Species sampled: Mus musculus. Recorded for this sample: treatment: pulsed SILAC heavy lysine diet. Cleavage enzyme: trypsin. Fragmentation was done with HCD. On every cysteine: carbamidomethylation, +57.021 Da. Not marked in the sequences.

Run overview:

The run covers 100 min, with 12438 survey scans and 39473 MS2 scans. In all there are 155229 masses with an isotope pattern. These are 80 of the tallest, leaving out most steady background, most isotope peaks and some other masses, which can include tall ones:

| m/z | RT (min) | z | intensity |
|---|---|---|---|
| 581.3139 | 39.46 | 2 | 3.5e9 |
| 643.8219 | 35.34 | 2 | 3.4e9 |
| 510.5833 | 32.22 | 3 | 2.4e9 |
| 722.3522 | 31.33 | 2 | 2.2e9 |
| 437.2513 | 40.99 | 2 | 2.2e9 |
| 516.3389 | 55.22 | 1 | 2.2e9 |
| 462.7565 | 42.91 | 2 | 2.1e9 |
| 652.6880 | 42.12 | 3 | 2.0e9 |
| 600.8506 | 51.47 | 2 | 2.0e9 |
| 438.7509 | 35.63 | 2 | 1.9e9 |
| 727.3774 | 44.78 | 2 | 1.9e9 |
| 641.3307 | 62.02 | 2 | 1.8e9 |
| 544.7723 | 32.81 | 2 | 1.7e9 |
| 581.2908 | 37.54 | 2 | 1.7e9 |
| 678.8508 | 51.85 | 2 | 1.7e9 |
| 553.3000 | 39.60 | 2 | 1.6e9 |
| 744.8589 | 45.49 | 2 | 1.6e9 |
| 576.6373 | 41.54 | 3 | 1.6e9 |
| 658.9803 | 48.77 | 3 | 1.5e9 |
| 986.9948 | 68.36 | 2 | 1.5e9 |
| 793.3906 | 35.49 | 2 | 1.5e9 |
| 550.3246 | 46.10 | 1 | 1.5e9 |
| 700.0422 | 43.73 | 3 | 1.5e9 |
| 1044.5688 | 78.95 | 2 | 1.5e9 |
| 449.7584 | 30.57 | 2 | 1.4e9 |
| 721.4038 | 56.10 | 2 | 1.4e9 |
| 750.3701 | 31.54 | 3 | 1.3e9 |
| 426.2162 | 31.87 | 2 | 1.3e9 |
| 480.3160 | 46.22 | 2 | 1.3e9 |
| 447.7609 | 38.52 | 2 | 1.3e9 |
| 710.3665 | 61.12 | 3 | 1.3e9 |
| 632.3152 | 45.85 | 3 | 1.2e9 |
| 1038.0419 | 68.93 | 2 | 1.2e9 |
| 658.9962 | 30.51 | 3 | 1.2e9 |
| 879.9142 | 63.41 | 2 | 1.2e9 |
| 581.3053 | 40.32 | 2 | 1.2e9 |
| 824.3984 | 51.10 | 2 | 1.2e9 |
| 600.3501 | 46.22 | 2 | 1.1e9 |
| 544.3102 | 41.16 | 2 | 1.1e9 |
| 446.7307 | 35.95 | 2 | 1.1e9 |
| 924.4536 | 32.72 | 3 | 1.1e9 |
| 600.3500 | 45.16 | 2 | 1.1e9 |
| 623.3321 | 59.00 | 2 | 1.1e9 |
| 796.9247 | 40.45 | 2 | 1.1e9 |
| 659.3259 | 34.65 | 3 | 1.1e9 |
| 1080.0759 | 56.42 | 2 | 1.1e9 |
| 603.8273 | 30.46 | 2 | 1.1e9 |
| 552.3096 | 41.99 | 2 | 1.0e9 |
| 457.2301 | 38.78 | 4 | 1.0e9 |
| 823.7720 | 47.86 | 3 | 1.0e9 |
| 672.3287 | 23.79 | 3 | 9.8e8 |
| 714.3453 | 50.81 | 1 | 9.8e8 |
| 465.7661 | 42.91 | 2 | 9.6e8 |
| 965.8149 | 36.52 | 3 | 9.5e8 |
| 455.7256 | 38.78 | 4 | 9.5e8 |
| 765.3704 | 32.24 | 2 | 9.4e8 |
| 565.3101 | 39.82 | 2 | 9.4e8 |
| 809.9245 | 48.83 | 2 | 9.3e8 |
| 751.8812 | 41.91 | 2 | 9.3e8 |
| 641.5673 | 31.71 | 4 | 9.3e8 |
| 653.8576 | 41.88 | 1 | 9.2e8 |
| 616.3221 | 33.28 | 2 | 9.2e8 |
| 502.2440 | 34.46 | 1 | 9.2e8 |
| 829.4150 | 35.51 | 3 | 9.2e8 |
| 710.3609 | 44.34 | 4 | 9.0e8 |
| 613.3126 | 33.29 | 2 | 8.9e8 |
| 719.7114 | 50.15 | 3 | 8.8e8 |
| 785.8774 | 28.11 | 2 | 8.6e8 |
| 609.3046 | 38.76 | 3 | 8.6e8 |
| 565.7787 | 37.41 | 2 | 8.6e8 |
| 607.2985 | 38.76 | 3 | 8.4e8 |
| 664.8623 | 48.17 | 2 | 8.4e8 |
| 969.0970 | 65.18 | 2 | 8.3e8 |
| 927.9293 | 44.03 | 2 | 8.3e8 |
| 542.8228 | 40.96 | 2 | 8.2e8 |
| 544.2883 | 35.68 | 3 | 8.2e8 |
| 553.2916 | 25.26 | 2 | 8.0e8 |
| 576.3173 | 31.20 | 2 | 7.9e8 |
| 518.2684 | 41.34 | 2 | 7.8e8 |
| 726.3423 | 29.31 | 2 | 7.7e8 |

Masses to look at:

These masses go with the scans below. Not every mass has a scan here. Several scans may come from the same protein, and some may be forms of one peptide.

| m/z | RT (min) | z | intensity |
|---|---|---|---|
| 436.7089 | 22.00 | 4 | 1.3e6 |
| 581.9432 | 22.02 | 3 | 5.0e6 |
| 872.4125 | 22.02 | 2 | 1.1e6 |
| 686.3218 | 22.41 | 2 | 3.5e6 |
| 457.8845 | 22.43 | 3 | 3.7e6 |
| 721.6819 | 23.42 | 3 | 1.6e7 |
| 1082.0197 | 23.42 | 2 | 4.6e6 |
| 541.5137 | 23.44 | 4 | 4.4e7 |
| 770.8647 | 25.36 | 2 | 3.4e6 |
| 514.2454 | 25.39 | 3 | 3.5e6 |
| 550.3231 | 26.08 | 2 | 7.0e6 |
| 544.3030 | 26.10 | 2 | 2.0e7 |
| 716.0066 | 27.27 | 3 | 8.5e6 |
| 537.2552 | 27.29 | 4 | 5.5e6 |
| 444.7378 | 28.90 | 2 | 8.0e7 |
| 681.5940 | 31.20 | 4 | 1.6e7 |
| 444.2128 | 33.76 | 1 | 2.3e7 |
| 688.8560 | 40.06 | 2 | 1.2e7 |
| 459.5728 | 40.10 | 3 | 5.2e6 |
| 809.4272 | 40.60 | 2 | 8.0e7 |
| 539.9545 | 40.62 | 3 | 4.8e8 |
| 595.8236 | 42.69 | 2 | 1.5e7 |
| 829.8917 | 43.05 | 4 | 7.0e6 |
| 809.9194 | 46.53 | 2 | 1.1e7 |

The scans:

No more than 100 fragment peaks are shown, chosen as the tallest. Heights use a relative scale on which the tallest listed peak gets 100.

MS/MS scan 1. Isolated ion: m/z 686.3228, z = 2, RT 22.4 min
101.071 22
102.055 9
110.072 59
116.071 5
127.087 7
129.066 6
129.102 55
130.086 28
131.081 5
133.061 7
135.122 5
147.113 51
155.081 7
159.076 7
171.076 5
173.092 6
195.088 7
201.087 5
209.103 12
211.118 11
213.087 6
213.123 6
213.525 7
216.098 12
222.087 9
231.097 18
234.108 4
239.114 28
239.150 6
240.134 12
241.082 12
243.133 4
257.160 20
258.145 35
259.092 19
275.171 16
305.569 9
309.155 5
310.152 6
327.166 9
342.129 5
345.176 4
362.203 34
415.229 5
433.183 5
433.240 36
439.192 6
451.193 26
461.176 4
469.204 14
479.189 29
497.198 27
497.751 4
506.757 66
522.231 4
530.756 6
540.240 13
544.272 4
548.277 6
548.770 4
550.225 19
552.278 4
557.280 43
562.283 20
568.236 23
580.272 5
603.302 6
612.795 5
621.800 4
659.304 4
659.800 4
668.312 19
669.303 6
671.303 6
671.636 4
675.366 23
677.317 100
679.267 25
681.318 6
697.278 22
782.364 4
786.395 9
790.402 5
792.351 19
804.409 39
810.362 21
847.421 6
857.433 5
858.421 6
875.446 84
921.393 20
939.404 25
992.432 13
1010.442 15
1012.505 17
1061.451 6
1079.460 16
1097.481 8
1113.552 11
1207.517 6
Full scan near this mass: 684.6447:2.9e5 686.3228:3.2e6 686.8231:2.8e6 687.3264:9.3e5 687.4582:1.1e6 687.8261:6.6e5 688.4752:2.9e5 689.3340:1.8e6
Ion assignments: Imm-Q at 101.07, a1+ at 102.06, Imm-H at 110.07, y1-H2O+ at 129.10, y1-NH3+ at 130.09, internal-AS-CO at 131.08, y1+ at 147.11, internal-AS at 159.08, internal-AE-CO at 173.09, internal-AE at 201.09, internal-HA at 209.10, internal-TH-CO at 211.12, internal-SQ at 216.10, a2+ at 231.10, internal-TH at 239.11, b2-H2O+ at 241.08, internal-EL at 243.13, y2-H2O+ at 257.16, y2-NH3+ at 258.15, b2+ at 259.09, y2+ at 275.17, internal-THA at 310.15, b3-H2O+ at 342.13, y3-NH3+ at 345.18, y3+ at 362.20, y4-H2O+ at 415.23, y4+ at 433.24, internal-ETHA at 439.19, a4+ at 469.20, b4-H2O+ at 479.19, b4+ at 497.20, y9-H2O++ at 497.75, y9++ at 506.76, b10-H2O++ at 540.24, y5-H2O+ at 544.27, y10-H2O++ at 548.28, y10-NH3++ at 548.77, b5-H2O+ at 550.23, y10++ at 557.28, y5+ at 562.28, b5+ at 568.24, y11-H2O++ at 612.80, y11++ at 621.80, y6+ at 675.37, precursor-H2O++ at 677.32, b6-H2O+ at 679.27, b6+ at 697.28, a7+ at 782.36, y7-H2O+ at 786.40, b7-H2O+ at 792.35, y7+ at 804.41, b7+ at 810.36, y8-H2O+ at 857.43, y8-NH3+ at 858.42, y8+ at 875.45, b8-H2O+ at 921.39, b8+ at 939.40, b9-H2O+ at 992.43, b9+ at 1010.44, y9+ at 1012.51, b10-H2O+ at 1079.46, b10+ at 1097.48, y10+ at 1113.55, b11-H2O+ at 1207.52
Best candidate: EETHAELEASQK
Reliability: 0.99
Other candidates: -
Source protein: Myosin-1 (Myh1, Q5SX40) (or a close relative)

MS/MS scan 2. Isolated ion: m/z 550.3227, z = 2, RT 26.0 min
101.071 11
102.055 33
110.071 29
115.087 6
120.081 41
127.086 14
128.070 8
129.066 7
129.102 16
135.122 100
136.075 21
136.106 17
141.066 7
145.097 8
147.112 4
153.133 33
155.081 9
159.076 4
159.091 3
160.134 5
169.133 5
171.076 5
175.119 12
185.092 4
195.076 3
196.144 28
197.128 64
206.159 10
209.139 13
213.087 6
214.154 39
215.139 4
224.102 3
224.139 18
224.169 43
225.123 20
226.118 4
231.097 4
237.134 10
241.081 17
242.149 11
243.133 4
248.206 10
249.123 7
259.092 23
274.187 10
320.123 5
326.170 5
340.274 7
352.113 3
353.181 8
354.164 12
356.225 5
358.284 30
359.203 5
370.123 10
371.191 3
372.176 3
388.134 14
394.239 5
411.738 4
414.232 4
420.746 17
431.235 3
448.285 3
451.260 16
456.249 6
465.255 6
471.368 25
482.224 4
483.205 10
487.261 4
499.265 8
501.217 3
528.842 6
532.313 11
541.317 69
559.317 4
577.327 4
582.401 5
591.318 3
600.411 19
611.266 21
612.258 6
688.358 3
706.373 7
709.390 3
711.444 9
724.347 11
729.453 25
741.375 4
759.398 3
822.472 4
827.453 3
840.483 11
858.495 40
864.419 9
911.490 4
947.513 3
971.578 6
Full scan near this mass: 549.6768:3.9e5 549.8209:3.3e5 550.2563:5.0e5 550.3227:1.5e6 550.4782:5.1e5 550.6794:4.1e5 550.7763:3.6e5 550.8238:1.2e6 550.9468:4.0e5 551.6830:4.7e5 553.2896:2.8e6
Ion assignments: a1+ at 101.07, Imm-E at 102.06, y1-H2O+ at 135.12, y1-NH3+ at 136.11, y1+ at 153.13, y2-H2O+ at 206.16, a2+ at 214.15, internal-LE-CO at 215.14, b2-H2O+ at 224.14, y2+ at 224.17, b2-NH3+ at 225.12, internal-EE-CO at 231.10, internal-EE-H2O at 241.08, b2+ at 242.15, internal-LE at 243.13, internal-IK(+6.02) at 248.21, internal-EE at 259.09, y3-H2O+ at 340.27, b3-H2O+ at 353.18, b3-NH3+ at 354.16, y6-H2O++ at 356.23, y3+ at 358.28, internal-EEE-H2O at 370.12, b3+ at 371.19, internal-LEE at 372.18, internal-EEE at 388.13, y7-H2O++ at 420.75, internal-EIK(+6.02)A at 448.29, b8-H2O++ at 465.26, y4+ at 471.37, b4-H2O+ at 482.22, b4-NH3+ at 483.21, internal-LEEE at 501.22, precursor-H2O++ at 541.32, y5-H2O+ at 582.40, y5+ at 600.41, b5-H2O+ at 611.27, y6-H2O+ at 711.44, b6-H2O+ at 724.35, y6+ at 729.45, y7-H2O+ at 840.48, y7+ at 858.50, b8+ at 947.51, y8+ at 971.58
Best candidate: QLEEEIK(+6.02)AK(+6.02)
Reliability: 0.99
Other candidates: -
Source protein: Myosin-1 (Myh1, Q5SX40)

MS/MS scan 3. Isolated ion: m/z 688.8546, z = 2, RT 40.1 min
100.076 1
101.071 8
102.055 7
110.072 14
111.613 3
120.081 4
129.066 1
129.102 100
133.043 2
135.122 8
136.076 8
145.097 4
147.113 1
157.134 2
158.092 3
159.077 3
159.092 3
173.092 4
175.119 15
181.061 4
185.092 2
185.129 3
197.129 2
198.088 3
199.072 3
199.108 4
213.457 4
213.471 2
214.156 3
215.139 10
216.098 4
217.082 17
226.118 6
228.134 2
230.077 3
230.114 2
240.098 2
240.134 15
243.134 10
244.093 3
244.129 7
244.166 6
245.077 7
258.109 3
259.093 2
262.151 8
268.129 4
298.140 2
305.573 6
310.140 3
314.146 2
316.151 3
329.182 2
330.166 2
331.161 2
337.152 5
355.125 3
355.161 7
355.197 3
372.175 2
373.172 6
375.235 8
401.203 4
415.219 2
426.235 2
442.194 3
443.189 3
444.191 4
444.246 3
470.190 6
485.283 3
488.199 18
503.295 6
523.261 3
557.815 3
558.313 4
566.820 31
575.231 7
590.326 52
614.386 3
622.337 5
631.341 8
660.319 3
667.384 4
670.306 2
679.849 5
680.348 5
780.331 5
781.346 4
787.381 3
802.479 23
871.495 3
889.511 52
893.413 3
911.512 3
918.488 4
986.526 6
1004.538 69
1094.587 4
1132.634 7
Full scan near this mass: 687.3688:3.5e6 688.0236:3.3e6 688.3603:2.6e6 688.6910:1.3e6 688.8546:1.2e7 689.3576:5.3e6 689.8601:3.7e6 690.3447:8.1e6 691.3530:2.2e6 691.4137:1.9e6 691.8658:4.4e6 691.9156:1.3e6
Ion assignments: Imm-Q at 101.07, Imm-E at 102.06, y1-NH3+ at 158.09, y1+ at 175.12, internal-SQ-H2O at 198.09, internal-SQ at 216.10, a2+ at 217.08, internal-KD at 244.13, b2+ at 245.08, y2+ at 262.15, internal-DSL-H2O at 298.14, internal-DSL at 316.15, internal-SQL at 329.18, internal-KDS at 331.16, b3-H2O+ at 355.16, b3+ at 373.17, y3+ at 375.24, internal-DSLV at 415.22, internal-KDSL at 444.25, b4-H2O+ at 470.19, y4-H2O+ at 485.28, b4+ at 488.20, y4+ at 503.30, y10-H2O++ at 557.82, y10-H2O++ 13C at 558.31, y10++ at 566.82, b5+ at 575.23, y5+ at 590.33, y11-H2O++ at 622.34, y11++ at 631.34, b6-H2O+ at 670.31, precursor-H2O++ at 679.85, precursor-NH3++ at 680.35, b7+ at 787.38, y7+ at 802.48, y8-H2O+ at 871.50, y8+ at 889.51, y9-H2O+ at 986.53, y9+ at 1004.54, y10+ at 1132.63
Best candidate: DEKDSLVSQLSR
Reliability: 0.99
Other candidates: -
Source protein: Myosin-1 (Myh1, Q5SX40)

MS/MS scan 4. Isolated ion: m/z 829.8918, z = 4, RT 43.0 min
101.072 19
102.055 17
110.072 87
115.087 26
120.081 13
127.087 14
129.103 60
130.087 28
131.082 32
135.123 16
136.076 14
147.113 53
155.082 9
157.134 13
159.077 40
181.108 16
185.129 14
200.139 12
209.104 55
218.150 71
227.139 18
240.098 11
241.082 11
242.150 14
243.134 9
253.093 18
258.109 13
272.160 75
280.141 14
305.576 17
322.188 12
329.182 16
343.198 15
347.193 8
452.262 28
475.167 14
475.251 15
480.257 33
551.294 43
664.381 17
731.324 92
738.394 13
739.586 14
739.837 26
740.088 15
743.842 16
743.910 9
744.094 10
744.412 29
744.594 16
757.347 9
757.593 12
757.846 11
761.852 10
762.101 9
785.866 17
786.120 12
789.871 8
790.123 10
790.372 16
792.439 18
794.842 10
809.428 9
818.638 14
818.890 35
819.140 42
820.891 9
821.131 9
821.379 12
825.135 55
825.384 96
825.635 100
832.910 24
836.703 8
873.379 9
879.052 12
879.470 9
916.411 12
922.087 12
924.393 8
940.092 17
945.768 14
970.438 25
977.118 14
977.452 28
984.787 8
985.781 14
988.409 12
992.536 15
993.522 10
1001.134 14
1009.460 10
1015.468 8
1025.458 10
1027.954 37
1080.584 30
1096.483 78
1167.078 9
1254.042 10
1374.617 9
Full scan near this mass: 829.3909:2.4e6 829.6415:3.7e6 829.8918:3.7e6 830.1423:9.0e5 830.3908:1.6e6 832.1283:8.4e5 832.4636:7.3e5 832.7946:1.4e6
Ion assignments: Imm-Q at 101.07, Imm-E at 102.06, Imm-H at 110.07, y1-H2O+ at 129.10, y1-NH3+ at 130.09, a2+ at 131.08, Imm-Y at 136.08, y1+ at 147.11, internal-AL-CO at 157.13, b2+ at 159.08, internal-AH-CO at 181.11, internal-AL at 185.13, y2-H2O+ at 200.14, internal-AH at 209.10, y2+ at 218.15, internal-EQ-H2O at 240.10, internal-LQ at 242.15, internal-HD at 253.09, internal-EQ at 258.11, b3+ at 272.16, internal-AHA at 280.14, internal-LAH at 322.19, y3-H2O+ at 329.18, b4+ at 343.20, y3+ at 347.19, a5+ at 452.26, y4+ at 475.25, b5+ at 480.26, b6+ at 551.29, b7+ at 664.38, y17+++ at 731.32, b8+ at 792.44, b15++ at 825.38, y13++ at 832.91, b9+ at 879.47, y15++ at 970.44, y16++ at 1027.95, y17++ at 1096.48
Best candidate: SALAHALQSSRHDCDLLREQYEEEQEAK via the M+3 peak
Reliability: 0.99
Other candidates: -
Source protein: Myosin-1 (Myh1, Q5SX40)

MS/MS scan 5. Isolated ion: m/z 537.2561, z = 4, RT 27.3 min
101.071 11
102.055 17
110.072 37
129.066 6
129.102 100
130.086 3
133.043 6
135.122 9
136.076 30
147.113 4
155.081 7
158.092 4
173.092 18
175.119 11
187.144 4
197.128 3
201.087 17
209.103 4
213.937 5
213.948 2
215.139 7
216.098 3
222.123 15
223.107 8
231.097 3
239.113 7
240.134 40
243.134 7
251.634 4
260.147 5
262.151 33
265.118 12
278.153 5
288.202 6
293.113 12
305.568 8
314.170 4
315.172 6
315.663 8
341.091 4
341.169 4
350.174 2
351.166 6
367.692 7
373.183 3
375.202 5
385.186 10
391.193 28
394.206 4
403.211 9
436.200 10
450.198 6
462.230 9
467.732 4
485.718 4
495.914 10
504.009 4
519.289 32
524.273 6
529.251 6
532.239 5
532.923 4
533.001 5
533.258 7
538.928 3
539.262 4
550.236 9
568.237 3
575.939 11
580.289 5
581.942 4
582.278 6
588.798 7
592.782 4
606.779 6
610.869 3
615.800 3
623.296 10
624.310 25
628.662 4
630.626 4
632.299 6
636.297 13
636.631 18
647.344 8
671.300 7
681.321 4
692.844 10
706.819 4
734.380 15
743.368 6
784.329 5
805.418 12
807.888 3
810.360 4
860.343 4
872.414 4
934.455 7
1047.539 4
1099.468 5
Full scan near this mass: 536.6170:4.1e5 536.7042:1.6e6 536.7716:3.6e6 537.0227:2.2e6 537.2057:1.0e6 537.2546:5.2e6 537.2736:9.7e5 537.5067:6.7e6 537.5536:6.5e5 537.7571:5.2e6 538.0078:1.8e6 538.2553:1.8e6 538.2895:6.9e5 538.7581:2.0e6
Ion assignments: Imm-Q at 101.07, Imm-E at 102.06, Imm-H at 110.07, Imm-Y at 136.08, y1-NH3+ at 158.09, internal-AE-CO at 173.09, y1+ at 175.12, internal-AE at 201.09, internal-HA at 209.10, internal-EL-CO at 215.14, internal-SQ at 216.10, b2-H2O+ at 222.12, b2-NH3+ at 223.11, internal-ET at 231.10, internal-TH at 239.11, b2+ at 240.13, internal-EL at 243.13, y4-NH3++ at 251.63, y4++ at 260.15, y2+ at 262.15, internal-YE-CO at 265.12, internal-YE at 293.11, internal-AEL at 314.17, y5-H2O++ at 315.17, y5-NH3++ at 315.66, y6++ at 367.69, y3-H2O+ at 373.18, a3+ at 375.20, b3-H2O+ at 385.19, y3+ at 391.19, y7-H2O++ at 394.21, y7++ at 403.21, b7++ at 450.20, y12+++ at 462.23, y8++ at 467.73, b8++ at 485.72, y13+++ at 495.91, y4+ at 519.29, y9++ at 524.27, b4+ at 532.24, precursor-NH3++++ at 533.00, y14+++ at 538.93, y14+++ 13C at 539.26, b9++ at 550.24, y15+++ at 581.94, y15+++ 13C at 582.28, y10++ at 588.80, b10++ at 606.78, y11-NH3++ at 615.80, y11++ at 624.31, y16+++ at 636.30, y16+++ 13C at 636.63, y5+ at 647.34, b11++ at 671.30, y12++ at 692.84, b12++ at 706.82, y6+ at 734.38, y13++ at 743.37, y7+ at 805.42, y14++ at 807.89, y15++ at 872.41, y8+ at 934.46, y9+ at 1047.54, b9+ at 1099.47
Best candidate: (-17.03)-QKYEETHAELEASQKESR
Reliability: 0.99
Other candidates: -
Source protein: Myosin-1 (Myh1, Q5SX40)

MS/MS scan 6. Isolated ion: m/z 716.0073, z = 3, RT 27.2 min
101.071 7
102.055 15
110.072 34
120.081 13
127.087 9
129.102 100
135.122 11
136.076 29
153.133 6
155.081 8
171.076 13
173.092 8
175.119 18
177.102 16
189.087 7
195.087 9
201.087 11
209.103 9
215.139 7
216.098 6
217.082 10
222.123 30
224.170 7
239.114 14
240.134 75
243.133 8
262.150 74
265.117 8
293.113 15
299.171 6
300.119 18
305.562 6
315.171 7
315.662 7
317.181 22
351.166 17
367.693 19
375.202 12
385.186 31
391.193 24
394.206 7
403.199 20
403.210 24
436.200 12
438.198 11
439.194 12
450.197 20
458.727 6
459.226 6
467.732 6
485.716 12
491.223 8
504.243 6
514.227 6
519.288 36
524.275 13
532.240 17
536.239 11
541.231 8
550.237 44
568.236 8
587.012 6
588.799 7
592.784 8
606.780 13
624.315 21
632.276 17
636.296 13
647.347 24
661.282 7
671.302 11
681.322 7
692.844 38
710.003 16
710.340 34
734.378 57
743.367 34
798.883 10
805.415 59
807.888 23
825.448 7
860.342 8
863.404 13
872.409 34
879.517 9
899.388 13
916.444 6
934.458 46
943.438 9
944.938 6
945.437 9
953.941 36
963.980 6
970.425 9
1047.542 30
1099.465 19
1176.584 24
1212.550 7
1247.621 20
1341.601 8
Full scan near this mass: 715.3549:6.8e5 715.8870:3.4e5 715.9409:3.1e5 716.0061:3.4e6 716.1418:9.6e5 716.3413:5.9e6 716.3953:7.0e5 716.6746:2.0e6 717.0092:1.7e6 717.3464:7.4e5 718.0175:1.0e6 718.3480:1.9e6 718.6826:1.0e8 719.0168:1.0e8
Same neutral mass as scan 5, at another charge and at about the same time. Recurring here: that scan's y9++, y10++, y11++, y12++, y13++, y14++, y15++ and y16+++.
Ion assignments: Imm-Q at 101.07, Imm-E at 102.06, Imm-H at 110.07, Imm-Y at 136.08, internal-AE-CO at 173.09, y1+ at 175.12, internal-ES-CO at 189.09, internal-AE at 201.09, internal-HA at 209.10, internal-EL-CO at 215.14, internal-SQ at 216.10, internal-ES at 217.08, b2-H2O+ at 222.12, internal-TH at 239.11, b2+ at 240.13, internal-EL at 243.13, y2+ at 262.15, internal-YE-CO at 265.12, internal-YE at 293.11, y5-H2O++ at 315.17, y5-NH3++ at 315.66, y6++ at 367.69, a3+ at 375.20, b3-H2O+ at 385.19, y3+ at 391.19, y7-H2O++ at 394.21, b3+ at 403.20, y7++ at 403.21, internal-ETHA at 439.19, b7++ at 450.20, y8-H2O++ at 458.73, y8-H2O++ 13C at 459.23, y8++ at 467.73, b8++ at 485.72, a4+ at 504.24, b4-H2O+ at 514.23, y4+ at 519.29, y9++ at 524.28, b4+ at 532.24, b9-H2O++ at 541.23, b9++ at 550.24, y10++ at 588.80, b10++ at 606.78, y11++ at 624.32, y16+++ at 636.30, y5+ at 647.35, b5+ at 661.28, b11++ at 671.30, y12++ at 692.84, precursor-H2O+++ at 710.00, precursor-H2O+++ 13C at 710.34, y6+ at 734.38, y13++ at 743.37, y14-H2O++ at 798.88, y7+ at 805.42, y14++ at 807.89, y15-H2O++ at 863.40, y15++ at 872.41, b7+ at 899.39, y8-H2O+ at 916.44, y8+ at 934.46, y16-H2O++ at 944.94, y16-NH3++ at 945.44, y16++ at 953.94, b8+ at 970.43, y9+ at 1047.54, b9+ at 1099.47, y10+ at 1176.58, b10+ at 1212.55, y11+ at 1247.62, b11+ at 1341.60
Best candidate: (-17.03)-QKYEETHAELEASQKESR
Reliability: 0.99
Other candidates: -
Source protein: Myosin-1 (Myh1, Q5SX40)

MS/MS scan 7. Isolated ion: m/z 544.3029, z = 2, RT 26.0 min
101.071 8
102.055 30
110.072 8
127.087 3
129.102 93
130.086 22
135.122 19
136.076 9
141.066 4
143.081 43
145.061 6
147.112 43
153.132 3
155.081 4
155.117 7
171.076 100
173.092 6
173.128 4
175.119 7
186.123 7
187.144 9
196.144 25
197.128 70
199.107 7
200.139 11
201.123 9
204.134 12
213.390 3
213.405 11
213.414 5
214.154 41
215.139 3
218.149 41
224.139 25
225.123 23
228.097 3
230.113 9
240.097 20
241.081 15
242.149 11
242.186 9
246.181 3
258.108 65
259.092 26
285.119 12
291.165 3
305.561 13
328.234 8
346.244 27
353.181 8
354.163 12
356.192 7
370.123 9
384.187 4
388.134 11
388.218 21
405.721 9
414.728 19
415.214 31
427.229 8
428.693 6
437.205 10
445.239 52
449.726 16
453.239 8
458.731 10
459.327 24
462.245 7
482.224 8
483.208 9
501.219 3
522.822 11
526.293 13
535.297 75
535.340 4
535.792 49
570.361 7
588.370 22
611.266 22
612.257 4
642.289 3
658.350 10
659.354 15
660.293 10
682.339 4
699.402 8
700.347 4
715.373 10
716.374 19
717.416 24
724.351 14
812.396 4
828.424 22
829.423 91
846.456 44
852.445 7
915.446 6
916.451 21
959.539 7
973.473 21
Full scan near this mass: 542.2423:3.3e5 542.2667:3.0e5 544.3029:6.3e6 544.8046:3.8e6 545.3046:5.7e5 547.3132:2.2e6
Relative to scan 2, this peptide measures about 12.04 Da lighter. The peaks in common include scan 2's b2+. Shifted by that mass: scan 2's y3+ to 346.24, y4+ to 459.33, y5+ to 588.37, y6+ to 717.42, y7+ to 846.46.
Ion assignments: a1+ at 101.07, Imm-E at 102.06, y1-H2O+ at 129.10, y1-NH3+ at 130.09, y1+ at 147.11, y2-H2O+ at 200.14, y2-NH3+ at 201.12, a2+ at 214.15, y2+ at 218.15, b2-H2O+ at 224.14, b2-NH3+ at 225.12, internal-EE-H2O at 241.08, b2+ at 242.15, internal-IK at 242.19, internal-EE at 259.09, y3-H2O+ at 328.23, y3+ at 346.24, b3-H2O+ at 353.18, b3-NH3+ at 354.16, internal-EEE-H2O at 370.12, internal-EEE at 388.13, y7-H2O++ at 414.73, y7-NH3++ at 415.21, y4+ at 459.33, b8-H2O++ at 462.25, b4-H2O+ at 482.22, b4-NH3+ at 483.21, internal-LEEE at 501.22, precursor-H2O++ at 535.30, precursor-NH3++ at 535.79, y5-H2O+ at 570.36, y5+ at 588.37, b5-H2O+ at 611.27, y6-H2O+ at 699.40, y6+ at 717.42, b6-H2O+ at 724.35, y7-NH3+ at 829.42, y7+ at 846.46, b7-H2O+ at 852.45, y8+ at 959.54
Best candidate: QLEEEIKAK
Reliability: 0.99
Other candidates: -
Source protein: Myosin-1 (Myh1, Q5SX40)

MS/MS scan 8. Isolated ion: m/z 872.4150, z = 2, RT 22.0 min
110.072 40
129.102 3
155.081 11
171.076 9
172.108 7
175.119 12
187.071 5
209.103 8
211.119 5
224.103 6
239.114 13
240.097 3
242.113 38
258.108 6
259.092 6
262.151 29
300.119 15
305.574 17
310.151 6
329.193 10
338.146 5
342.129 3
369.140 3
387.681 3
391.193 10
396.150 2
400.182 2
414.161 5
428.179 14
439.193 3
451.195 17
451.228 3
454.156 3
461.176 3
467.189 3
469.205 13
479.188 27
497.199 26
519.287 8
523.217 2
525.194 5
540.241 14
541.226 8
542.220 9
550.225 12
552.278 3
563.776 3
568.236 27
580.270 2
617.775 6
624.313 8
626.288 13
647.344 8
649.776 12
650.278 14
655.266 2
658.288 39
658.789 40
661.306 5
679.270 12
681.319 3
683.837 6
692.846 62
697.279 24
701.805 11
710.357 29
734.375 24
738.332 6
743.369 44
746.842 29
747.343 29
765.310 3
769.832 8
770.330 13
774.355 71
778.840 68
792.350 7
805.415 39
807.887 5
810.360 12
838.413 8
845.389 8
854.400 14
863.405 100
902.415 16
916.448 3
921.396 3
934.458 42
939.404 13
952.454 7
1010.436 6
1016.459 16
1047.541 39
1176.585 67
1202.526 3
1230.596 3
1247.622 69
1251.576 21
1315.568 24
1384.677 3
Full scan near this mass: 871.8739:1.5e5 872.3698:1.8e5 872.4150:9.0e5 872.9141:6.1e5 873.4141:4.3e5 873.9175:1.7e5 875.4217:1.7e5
Compared with scan 1, the neutral mass is about 372.18 Da heavier. The peaks in common include scan 1's b2+, b4+, b5+, b6+, b7+, b8+ and b9+. Shifted by that mass: that scan's y1+ to 519.29 (y4+ here), y2+ to 647.34 (y5+ here), y3+ to 734.38 (y6+ here), y4+ to 805.42 (y7+ here), y5+ to 934.46 (y8+ here).
Ion assignments: Imm-H at 110.07, y1+ at 175.12, internal-HA at 209.10, internal-TH-CO at 211.12, internal-TH at 239.11, b2+ at 259.09, y2+ at 262.15, internal-THA at 310.15, internal-HAE at 338.15, b3-H2O+ at 342.13, y3+ at 391.19, internal-ETHA at 439.19, internal-HAEL at 451.23, a4+ at 469.21, b4-H2O+ at 479.19, b4+ at 497.20, y4+ at 519.29, a5+ at 540.24, b5-H2O+ at 550.23, b5+ at 568.24, y11++ at 624.31, y5+ at 647.34, b6-H2O+ at 679.27, y12-H2O++ at 683.84, y12++ at 692.85, b6+ at 697.28, y6+ at 734.38, y13++ at 743.37, b7-H2O+ at 792.35, y7+ at 805.42, y14++ at 807.89, b7+ at 810.36, precursor-H2O++ at 863.41, y8-H2O+ at 916.45, b8-H2O+ at 921.40, y8+ at 934.46, b8+ at 939.40, b9+ at 1010.44, y9+ at 1047.54, y10+ at 1176.59, y11-NH3+ at 1230.60, y11+ at 1247.62, y12+ at 1384.68
Best candidate: EETHAELEASQKESR
Reliability: 0.99
Other candidates: -
Source protein: Myosin-1 (Myh1, Q5SX40)

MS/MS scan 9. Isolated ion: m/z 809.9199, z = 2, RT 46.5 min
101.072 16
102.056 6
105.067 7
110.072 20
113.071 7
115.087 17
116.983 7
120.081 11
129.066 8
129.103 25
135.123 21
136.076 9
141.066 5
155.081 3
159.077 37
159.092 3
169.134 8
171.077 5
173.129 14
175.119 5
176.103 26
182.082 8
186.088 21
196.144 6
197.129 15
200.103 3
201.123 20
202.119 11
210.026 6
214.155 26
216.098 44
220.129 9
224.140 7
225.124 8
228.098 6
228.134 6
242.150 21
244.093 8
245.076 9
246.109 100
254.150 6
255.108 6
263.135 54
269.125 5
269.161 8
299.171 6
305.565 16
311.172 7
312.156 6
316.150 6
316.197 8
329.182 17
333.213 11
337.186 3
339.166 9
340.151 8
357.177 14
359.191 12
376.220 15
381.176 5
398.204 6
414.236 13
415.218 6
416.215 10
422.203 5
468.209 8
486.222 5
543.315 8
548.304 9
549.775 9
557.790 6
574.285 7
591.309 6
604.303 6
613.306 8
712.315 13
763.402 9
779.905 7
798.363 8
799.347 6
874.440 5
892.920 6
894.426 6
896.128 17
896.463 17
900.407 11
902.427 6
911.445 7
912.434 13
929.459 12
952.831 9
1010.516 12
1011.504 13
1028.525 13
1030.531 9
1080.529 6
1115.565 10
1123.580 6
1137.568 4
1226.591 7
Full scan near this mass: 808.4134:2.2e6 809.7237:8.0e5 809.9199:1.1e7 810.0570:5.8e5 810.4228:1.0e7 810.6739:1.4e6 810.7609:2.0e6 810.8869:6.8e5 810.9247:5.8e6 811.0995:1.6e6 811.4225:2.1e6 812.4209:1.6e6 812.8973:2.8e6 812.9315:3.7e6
Ion assignments: a1+ at 101.07, Imm-E at 102.06, y1-NH3+ at 159.08, internal-SL-CO at 173.13, y1+ at 176.10, internal-SL at 201.12, a2+ at 214.16, internal-SQ at 216.10, b2-H2O+ at 224.14, b2-NH3+ at 225.12, b2+ at 242.15, internal-DE at 245.08, y2-NH3+ at 246.11, y2+ at 263.14, internal-DSL at 316.15, a3+ at 329.18, b3-H2O+ at 339.17, b3-NH3+ at 340.15, b3+ at 357.18, y3-NH3+ at 359.19, y3+ at 376.22, internal-DSLV at 415.22, internal-SQLS at 416.22, b4-H2O+ at 468.21, b4+ at 486.22, b10-NH3++ at 549.78, y5-NH3+ at 574.29, y5+ at 591.31, b11-H2O++ at 613.31, b6-NH3+ at 712.32, b7-H2O+ at 798.36, b7-NH3+ at 799.35, b8-H2O+ at 911.45, b8-NH3+ at 912.43, b8+ at 929.46, b9-H2O+ at 1010.52, b9-NH3+ at 1011.50, b9+ at 1028.53, b10+ at 1115.57, b11-NH3+ at 1226.59
Best candidate: QLDEKDSLVSQLSR(+0.98)
Reliability: 0.90
Other candidates: -
Source protein: Myosin-1 (Myh1, Q5SX40)

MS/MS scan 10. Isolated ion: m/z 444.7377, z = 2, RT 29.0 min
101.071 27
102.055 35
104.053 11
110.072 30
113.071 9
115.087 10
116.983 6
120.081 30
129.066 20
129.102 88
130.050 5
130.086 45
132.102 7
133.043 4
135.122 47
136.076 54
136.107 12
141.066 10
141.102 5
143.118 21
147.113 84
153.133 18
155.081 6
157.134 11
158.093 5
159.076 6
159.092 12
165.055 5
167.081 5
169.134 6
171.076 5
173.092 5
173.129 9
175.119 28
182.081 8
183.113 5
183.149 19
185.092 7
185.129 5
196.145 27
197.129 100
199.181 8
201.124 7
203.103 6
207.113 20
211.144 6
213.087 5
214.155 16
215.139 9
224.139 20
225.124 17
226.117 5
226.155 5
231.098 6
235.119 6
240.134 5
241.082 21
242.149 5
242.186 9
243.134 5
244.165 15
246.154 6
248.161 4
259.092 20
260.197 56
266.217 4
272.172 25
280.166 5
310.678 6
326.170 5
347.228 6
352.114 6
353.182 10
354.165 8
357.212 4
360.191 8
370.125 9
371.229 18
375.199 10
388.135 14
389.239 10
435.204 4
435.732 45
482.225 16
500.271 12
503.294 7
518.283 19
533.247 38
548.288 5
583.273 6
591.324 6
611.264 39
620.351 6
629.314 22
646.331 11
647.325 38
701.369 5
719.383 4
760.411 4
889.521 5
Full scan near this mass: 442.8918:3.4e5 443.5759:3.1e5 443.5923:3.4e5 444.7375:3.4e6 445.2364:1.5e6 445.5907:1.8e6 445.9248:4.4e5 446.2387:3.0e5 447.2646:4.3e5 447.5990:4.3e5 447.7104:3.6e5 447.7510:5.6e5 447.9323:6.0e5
Relative to scan 7, the neutral mass is about 199.13 Da lighter. The peaks in common include scan 7's b2+ and y1+. Shifted by that mass: scan 7's y4+ to 260.20 (y2+ here), y5+ to 389.24 (y3+ here), y6+ to 518.28 (y4+ here), y7+ to 647.33 (y5+ here), y8+ to 760.41 (y6+ here).
Ion assignments: a1+ at 101.07, Imm-E at 102.06, y1-H2O+ at 129.10, y1-NH3+ at 130.09, y1+ at 147.11, a2+ at 214.16, b2-H2O+ at 224.14, b2-NH3+ at 225.12, b2+ at 242.15, y2-H2O+ at 242.19, y2+ at 260.20, b3-H2O+ at 353.18, b3-NH3+ at 354.17, internal-EEE-H2O at 370.13, y3-H2O+ at 371.23, internal-EEE at 388.14, y3+ at 389.24, precursor-H2O++ at 435.73, b4-H2O+ at 482.23, y4-H2O+ at 500.27, y4+ at 518.28, b5-H2O+ at 611.26, y5-H2O+ at 629.31, y5+ at 647.33, y6+ at 760.41
Best candidate: QLEEEIK
Reliability: 0.99
Other candidates: -
Source protein: Myosin-1 (Myh1, Q5SX40) (or a close relative)

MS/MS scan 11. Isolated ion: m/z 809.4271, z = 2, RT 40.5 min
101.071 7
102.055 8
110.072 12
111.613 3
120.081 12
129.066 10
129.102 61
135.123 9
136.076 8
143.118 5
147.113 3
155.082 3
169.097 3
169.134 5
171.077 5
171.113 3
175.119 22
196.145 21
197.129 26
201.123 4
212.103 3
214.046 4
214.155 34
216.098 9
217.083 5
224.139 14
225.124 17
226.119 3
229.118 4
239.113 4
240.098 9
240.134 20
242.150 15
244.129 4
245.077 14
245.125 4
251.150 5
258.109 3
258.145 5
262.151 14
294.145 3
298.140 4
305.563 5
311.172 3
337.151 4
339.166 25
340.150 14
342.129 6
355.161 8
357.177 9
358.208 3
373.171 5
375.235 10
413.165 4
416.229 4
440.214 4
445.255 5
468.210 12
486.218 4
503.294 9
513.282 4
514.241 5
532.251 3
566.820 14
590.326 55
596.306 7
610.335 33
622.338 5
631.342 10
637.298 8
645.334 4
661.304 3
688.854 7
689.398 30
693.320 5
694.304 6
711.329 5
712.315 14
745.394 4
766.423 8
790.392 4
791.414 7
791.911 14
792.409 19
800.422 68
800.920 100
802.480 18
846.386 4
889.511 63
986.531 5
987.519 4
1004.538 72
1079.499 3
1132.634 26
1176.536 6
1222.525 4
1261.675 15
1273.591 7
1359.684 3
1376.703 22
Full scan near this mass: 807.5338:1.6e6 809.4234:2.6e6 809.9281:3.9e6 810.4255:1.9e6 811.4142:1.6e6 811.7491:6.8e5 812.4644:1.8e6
Compared with scan 9, the neutral mass is about 0.99 Da lighter. Recurring here: scan 9's b2+, b3+ and b4+. Moved by the same mass: scan 9's y1+ to 175.12, y2+ to 262.15, y3+ to 375.24, y5+ to 590.33.
Ion assignments: a1+ at 101.07, Imm-E at 102.06, y1+ at 175.12, internal-SL at 201.12, a2+ at 214.16, internal-SQ at 216.10, internal-DE-CO at 217.08, b2-H2O+ at 224.14, b2-NH3+ at 225.12, internal-LD at 229.12, internal-EK-H2O at 240.13, b2+ at 242.15, internal-KD at 244.13, internal-DE at 245.08, y2-NH3+ at 245.13, internal-EK at 258.15, y2+ at 262.15, b3-H2O+ at 339.17, b3-NH3+ at 340.15, internal-DEK-H2O at 355.16, b3+ at 357.18, y3-NH3+ at 358.21, internal-DEK at 373.17, y3+ at 375.24, y8++ at 445.26, b4-H2O+ at 468.21, b4+ at 486.22, y4+ at 503.29, y10++ at 566.82, y5+ at 590.33, b5-H2O+ at 596.31, y11-H2O++ at 622.34, y11++ at 631.34, y12++ at 688.85, y6+ at 689.40, b6-H2O+ at 711.33, b6-NH3+ at 712.32, y13++ at 745.39, precursor-H2O++ at 800.42, precursor-NH3++ at 800.92, y7+ at 802.48, y8+ at 889.51, y9-H2O+ at 986.53, y9-NH3+ at 987.52, y9+ at 1004.54, y10+ at 1132.63, y11+ at 1261.68, y12-NH3+ at 1359.68, y12+ at 1376.70
Best candidate: QLDEKDSLVSQLSR
Reliability: 0.99
Other candidates: -
Source protein: Myosin-1 (Myh1, Q5SX40)

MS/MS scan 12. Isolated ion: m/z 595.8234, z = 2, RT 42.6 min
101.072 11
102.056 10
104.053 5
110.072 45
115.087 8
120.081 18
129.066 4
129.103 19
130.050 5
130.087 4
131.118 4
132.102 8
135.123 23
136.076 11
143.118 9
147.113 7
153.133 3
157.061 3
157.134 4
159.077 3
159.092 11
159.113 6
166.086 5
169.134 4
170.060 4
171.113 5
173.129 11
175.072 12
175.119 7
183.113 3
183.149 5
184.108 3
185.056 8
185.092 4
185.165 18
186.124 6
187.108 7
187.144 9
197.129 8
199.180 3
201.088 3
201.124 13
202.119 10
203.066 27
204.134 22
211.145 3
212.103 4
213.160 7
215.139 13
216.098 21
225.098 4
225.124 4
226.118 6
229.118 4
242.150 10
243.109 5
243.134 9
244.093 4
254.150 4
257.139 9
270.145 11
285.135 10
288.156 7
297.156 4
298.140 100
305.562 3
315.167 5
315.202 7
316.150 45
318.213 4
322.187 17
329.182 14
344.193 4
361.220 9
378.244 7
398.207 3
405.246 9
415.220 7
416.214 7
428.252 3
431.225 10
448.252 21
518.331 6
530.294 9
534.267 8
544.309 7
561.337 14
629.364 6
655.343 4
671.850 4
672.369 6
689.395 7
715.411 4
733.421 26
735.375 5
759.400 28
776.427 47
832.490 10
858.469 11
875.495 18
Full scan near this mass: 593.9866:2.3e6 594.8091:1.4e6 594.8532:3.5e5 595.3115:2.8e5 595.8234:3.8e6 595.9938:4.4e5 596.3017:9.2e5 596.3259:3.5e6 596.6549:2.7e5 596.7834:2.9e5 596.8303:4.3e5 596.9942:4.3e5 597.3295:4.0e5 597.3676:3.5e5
Ion assignments: Imm-Q at 101.07, y1-H2O+ at 129.10, y1-NH3+ at 130.09, y1+ at 147.11, internal-SL-CO at 173.13, a2+ at 175.07, internal-SL-H2O at 183.11, b2-H2O+ at 185.06, internal-LV-CO at 185.17, y2-H2O+ at 186.12, y2-NH3+ at 187.11, internal-SL at 201.12, b2+ at 203.07, y2+ at 204.13, internal-LV at 213.16, internal-SQ at 216.10, internal-QL at 242.15, a3+ at 288.16, internal-VSQ-H2O at 297.16, b3-H2O+ at 298.14, internal-VSQ at 315.17, b3+ at 316.15, internal-SQL at 329.18, y3-NH3+ at 344.19, y3+ at 361.22, b4+ at 415.22, internal-SQLS at 416.21, internal-LVSQ at 428.25, y4-NH3+ at 431.23, y4+ at 448.25, y5-NH3+ at 544.31, y5+ at 561.34, y6-NH3+ at 672.37, y6+ at 689.40, y7-NH3+ at 759.40, y7+ at 776.43, y8-NH3+ at 858.47, y8+ at 875.50
Best candidate: DSLVSQLSR(+0.98)GK
Reliability: 0.90
Other candidates: -
Source protein: Myosin-1 (Myh1, Q5SX40)

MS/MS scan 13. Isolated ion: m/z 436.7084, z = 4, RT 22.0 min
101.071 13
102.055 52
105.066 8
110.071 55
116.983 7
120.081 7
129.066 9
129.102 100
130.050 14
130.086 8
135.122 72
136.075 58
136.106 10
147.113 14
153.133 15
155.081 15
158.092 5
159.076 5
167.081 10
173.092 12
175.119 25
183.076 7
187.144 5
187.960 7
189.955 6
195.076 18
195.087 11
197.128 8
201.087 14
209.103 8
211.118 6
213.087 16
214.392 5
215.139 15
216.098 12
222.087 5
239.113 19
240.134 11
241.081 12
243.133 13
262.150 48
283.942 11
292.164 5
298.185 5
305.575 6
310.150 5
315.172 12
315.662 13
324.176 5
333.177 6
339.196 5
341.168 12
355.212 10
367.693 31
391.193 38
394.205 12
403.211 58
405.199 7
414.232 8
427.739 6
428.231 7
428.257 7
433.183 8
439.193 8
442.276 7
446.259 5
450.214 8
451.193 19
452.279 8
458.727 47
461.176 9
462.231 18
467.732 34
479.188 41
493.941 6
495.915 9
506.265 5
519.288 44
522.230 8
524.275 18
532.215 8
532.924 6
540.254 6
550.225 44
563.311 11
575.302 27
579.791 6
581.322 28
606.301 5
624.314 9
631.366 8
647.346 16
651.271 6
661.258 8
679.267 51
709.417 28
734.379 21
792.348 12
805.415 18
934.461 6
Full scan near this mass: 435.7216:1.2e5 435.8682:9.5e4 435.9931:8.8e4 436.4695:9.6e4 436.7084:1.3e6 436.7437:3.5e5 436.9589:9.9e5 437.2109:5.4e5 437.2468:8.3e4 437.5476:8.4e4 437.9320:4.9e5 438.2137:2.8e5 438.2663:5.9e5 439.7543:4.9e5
Same neutral mass as scan 8, at another charge and at about the same time. The peaks in common include scan 8's y2+, y3+, y4+, y5+, y6+, y7+, y8+ and y11++.
Ion assignments: Imm-Q at 101.07, a1+ at 102.06, Imm-H at 110.07, y1-NH3+ at 158.09, internal-AS at 159.08, internal-AE-CO at 173.09, y1+ at 175.12, internal-AE-H2O at 183.08, internal-AE at 201.09, internal-HA at 209.10, internal-TH-CO at 211.12, internal-EL-CO at 215.14, internal-SQ at 216.10, internal-TH at 239.11, b2-H2O+ at 241.08, internal-EL at 243.13, y2+ at 262.15, internal-THA at 310.15, y5-H2O++ at 315.17, y5-NH3++ at 315.66, y5++ at 324.18, y6++ at 367.69, y3+ at 391.19, y7-H2O++ at 394.21, y7++ at 403.21, internal-ETHA at 439.19, y8-H2O++ at 458.73, y12+++ at 462.23, y8++ at 467.73, b4-H2O+ at 479.19, y13+++ at 495.92, y4+ at 519.29, y9++ at 524.28, b5-H2O+ at 550.23, y10-H2O++ at 579.79, y11++ at 624.31, y5+ at 647.35, b6-H2O+ at 679.27, y6+ at 734.38, b7-H2O+ at 792.35, y7+ at 805.42, y8+ at 934.46
Best candidate: EETHAELEASQKESR
Reliability: 0.99
Other candidates: -
Source protein: Myosin-1 (Myh1, Q5SX40)

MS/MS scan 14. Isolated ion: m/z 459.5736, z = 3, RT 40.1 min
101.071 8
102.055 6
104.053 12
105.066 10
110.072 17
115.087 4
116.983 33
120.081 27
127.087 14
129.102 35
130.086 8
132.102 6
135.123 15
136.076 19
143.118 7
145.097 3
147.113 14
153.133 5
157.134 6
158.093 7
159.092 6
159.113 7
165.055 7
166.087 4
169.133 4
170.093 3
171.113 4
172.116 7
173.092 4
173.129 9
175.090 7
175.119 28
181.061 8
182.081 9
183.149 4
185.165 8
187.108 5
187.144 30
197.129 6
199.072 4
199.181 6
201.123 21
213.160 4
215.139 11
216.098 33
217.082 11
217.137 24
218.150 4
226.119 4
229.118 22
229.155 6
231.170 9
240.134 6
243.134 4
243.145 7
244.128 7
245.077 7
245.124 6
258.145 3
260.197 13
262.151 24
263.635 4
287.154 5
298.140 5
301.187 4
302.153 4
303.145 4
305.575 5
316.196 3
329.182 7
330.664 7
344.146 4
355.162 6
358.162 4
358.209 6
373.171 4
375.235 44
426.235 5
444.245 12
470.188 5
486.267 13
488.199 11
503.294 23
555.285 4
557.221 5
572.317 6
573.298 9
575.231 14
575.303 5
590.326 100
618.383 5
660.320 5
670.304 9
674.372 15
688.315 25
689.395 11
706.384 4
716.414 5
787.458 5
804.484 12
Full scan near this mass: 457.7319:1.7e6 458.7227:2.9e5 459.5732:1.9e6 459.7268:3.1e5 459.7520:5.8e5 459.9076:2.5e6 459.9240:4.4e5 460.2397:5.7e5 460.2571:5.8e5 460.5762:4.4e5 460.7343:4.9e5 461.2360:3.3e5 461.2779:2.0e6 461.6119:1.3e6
Same neutral mass as scan 3, in a different charge state and at about the same time. Shared peaks include scan 3's b3+, b4+, b5+, y1+, y2+, y3+, y4+ and y5+.
Ion assignments: Imm-Q at 101.07, Imm-E at 102.06, y1-NH3+ at 158.09, y1+ at 175.12, a2+ at 217.08, y4-H2O++ at 243.15, b2+ at 245.08, y2-NH3+ at 245.12, y2+ at 262.15, y5-NH3++ at 287.15, internal-SQL at 329.18, b3-H2O+ at 355.16, y3-NH3+ at 358.21, b3+ at 373.17, y3+ at 375.24, internal-KDSL at 444.25, b4-H2O+ at 470.19, y4-NH3+ at 486.27, b4+ at 488.20, y4+ at 503.29, b5-H2O+ at 557.22, y5-H2O+ at 572.32, y5-NH3+ at 573.30, b5+ at 575.23, y5+ at 590.33, a6+ at 660.32, b6-H2O+ at 670.30, b6+ at 688.32, y6+ at 689.40
Best candidate: DEKDSLVSQLSR
Reliability: 0.99
Other candidates: -
Source protein: Myosin-1 (Myh1, Q5SX40)

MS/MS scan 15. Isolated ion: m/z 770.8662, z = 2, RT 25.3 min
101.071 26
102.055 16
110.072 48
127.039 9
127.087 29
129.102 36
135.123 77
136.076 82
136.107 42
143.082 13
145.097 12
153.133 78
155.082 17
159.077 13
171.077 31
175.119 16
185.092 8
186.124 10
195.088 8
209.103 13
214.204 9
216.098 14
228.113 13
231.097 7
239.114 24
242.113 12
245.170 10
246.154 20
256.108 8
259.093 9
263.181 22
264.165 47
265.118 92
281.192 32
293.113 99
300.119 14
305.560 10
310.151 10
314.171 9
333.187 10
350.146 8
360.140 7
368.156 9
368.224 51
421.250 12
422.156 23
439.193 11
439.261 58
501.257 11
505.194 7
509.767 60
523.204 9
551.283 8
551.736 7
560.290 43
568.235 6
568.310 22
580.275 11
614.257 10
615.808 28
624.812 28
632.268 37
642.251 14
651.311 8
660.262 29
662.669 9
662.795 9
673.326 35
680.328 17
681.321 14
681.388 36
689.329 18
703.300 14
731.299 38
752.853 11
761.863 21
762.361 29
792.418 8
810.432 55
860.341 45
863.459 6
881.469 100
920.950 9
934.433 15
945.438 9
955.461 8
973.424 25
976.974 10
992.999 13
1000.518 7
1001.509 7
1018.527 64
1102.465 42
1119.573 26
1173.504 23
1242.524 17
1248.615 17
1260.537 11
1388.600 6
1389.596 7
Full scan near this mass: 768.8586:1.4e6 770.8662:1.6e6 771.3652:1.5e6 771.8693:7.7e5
Ion assignments: Imm-Q at 101.07, Imm-E at 102.06, Imm-H at 110.07, y1-H2O+ at 135.12, Imm-Y at 136.08, y1-NH3+ at 136.11, y1+ at 153.13, internal-AS at 159.08, internal-HA at 209.10, internal-SQ at 216.10, internal-ET at 231.10, internal-TH at 239.11, internal-EE at 259.09, y2-H2O+ at 263.18, y2-NH3+ at 264.17, a2+ at 265.12, y2+ at 281.19, b2+ at 293.11, internal-THA at 310.15, internal-AEL at 314.17, internal-ETH-H2O at 350.15, internal-EET at 360.14, internal-ETH at 368.16, y3+ at 368.22, y4-H2O+ at 421.25, b3+ at 422.16, internal-ETHA at 439.19, y4+ at 439.26, y9-NH3++ at 501.26, b4-H2O+ at 505.19, y9++ at 509.77, b4+ at 523.20, b9++ at 551.74, y10++ at 560.29, y11-H2O++ at 615.81, y11++ at 624.81, a5+ at 632.27, b5-H2O+ at 642.25, b5+ at 660.26, y12-H2O++ at 680.33, y6+ at 681.39, y12++ at 689.33, a6+ at 703.30, b6+ at 731.30, precursor-H2O++ at 761.86, precursor-H2O++ 13C at 762.36, y7-H2O+ at 792.42, y7+ at 810.43, b7+ at 860.34, y8-H2O+ at 863.46, y8+ at 881.47, b8+ at 973.42, y9-H2O+ at 1000.52, y9+ at 1018.53, b9+ at 1102.47, y10+ at 1119.57, b10+ at 1173.50, b11-H2O+ at 1242.52, y11+ at 1248.62, b11+ at 1260.54, b12+ at 1388.60, b12+ 13C at 1389.60
Best candidate: YEETHAELEASQK(+6.02)
Reliability: 0.99
Other candidates: -
Source protein: Myosin-1 (Myh1, Q5SX40) (or a close relative)

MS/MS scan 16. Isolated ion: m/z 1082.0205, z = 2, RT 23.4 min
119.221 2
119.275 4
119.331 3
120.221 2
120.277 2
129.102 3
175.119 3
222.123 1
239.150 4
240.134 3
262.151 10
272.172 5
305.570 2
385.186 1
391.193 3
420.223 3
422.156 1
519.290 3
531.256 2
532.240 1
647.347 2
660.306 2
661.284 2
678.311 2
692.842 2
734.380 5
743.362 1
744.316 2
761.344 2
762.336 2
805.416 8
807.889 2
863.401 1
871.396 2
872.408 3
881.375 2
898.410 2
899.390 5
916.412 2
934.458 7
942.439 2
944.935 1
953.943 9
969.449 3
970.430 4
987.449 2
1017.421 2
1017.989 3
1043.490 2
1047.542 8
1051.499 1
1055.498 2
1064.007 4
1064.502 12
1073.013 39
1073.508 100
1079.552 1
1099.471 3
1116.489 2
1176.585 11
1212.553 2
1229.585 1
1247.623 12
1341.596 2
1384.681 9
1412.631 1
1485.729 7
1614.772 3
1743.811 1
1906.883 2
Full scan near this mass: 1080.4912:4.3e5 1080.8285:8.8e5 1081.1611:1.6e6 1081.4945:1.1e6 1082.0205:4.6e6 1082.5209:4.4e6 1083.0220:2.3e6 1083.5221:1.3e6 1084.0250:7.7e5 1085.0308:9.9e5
Relative to scan 6, this peptide measures about 17.03 Da heavier. The peaks in common include scan 6's y9+, y10+, y11+, y12++, y13++, y14++, y15++ and y16++. Moved by the same mass: that scan's b3+ to 420.22, b5+ to 678.31, b7+ to 916.41, b8+ to 987.45, b9+ to 1116.49.
Ion assignments: y1+ at 175.12, b2-H2O+ at 239.15, b2-NH3+ at 240.13, y2+ at 262.15, y3+ at 391.19, b3+ at 420.22, internal-YEE at 422.16, y4+ at 519.29, b4-H2O+ at 531.26, b4-NH3+ at 532.24, y5+ at 647.35, b5-NH3+ at 661.28, b5+ at 678.31, y12++ at 692.84, y6+ at 734.38, y13++ at 743.36, b6-H2O+ at 761.34, b6-NH3+ at 762.34, y7+ at 805.42, y14++ at 807.89, y15-H2O++ at 863.40, y15++ at 872.41, b7-H2O+ at 898.41, b7-NH3+ at 899.39, b7+ at 916.41, y8+ at 934.46, b16-H2O++ at 942.44, y16-H2O++ at 944.94, y16++ at 953.94, b8-H2O+ at 969.45, b8-NH3+ at 970.43, b8+ at 987.45, y17++ at 1017.99, y9+ at 1047.54, precursor-H2O++ at 1073.01, precursor-NH3++ at 1073.51, b9-NH3+ at 1099.47, b9+ at 1116.49, y10+ at 1176.59, b10-NH3+ at 1212.55, b10+ at 1229.59, y11+ at 1247.62, b11-NH3+ at 1341.60, y12+ at 1384.68, b12-NH3+ at 1412.63, y13+ at 1485.73, y14+ at 1614.77, y15+ at 1743.81, y16+ at 1906.88
Best candidate: QKYEETHAELEASQKESR
Reliability: 0.99
Other candidates: -
Source protein: Myosin-1 (Myh1, Q5SX40)

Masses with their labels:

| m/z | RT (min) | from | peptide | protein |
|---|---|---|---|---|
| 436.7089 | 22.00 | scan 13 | EETHAELEASQKESR | Myh1 |
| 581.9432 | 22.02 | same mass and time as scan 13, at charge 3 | EETHAELEASQKESR | Myh1 |
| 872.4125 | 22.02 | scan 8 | EETHAELEASQKESR | Myh1 |
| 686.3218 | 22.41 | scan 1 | EETHAELEASQK | Myh1 (or a close relative) |
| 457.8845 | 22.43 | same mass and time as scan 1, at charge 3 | EETHAELEASQK | Myh1 (or a close relative) |
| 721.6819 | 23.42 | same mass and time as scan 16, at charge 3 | QKYEETHAELEASQKESR | Myh1 |
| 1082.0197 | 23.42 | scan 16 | QKYEETHAELEASQKESR | Myh1 |
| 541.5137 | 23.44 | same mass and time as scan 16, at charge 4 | QKYEETHAELEASQKESR | Myh1 |
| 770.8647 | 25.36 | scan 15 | YEETHAELEASQK(+6.02) | Myh1 (or a close relative) |
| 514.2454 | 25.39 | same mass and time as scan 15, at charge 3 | YEETHAELEASQK(+6.02) | Myh1 (or a close relative) |
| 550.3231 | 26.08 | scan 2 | QLEEEIK(+6.02)AK(+6.02) | Myh1 |
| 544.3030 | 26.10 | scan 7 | QLEEEIKAK | Myh1 |
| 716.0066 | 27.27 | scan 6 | (-17.03)-QKYEETHAELEASQKESR | Myh1 |
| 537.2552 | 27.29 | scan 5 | (-17.03)-QKYEETHAELEASQKESR | Myh1 |
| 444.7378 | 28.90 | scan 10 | QLEEEIK | Myh1 (or a close relative) |
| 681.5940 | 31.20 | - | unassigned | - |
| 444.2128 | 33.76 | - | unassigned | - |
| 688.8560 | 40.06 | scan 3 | DEKDSLVSQLSR | Myh1 |
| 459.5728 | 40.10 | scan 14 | DEKDSLVSQLSR | Myh1 |
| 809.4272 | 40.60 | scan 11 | QLDEKDSLVSQLSR | Myh1 |
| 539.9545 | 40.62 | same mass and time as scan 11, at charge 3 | QLDEKDSLVSQLSR | Myh1 |
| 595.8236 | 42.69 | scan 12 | DSLVSQLSR(+0.98)GK | Myh1 |
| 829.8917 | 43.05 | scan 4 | SALAHALQSSRHDCDLLREQYEEEQEAK via the M+3 peak | Myh1 |
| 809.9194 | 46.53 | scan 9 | QLDEKDSLVSQLSR(+0.98) | Myh1 |

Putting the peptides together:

- Scans 1, 2, 3, 4, 5, 6, 7, 8, 9, 10, 11, 12, 13, 14, 15 and 16: 10 peptides of Myosin-1 (Myh1, Q5SX40). These scans cover residues 1297-1312, 1325-1361 and 1465-1482 of its 1942 residues. 3 of the peptides could also come from a close relative.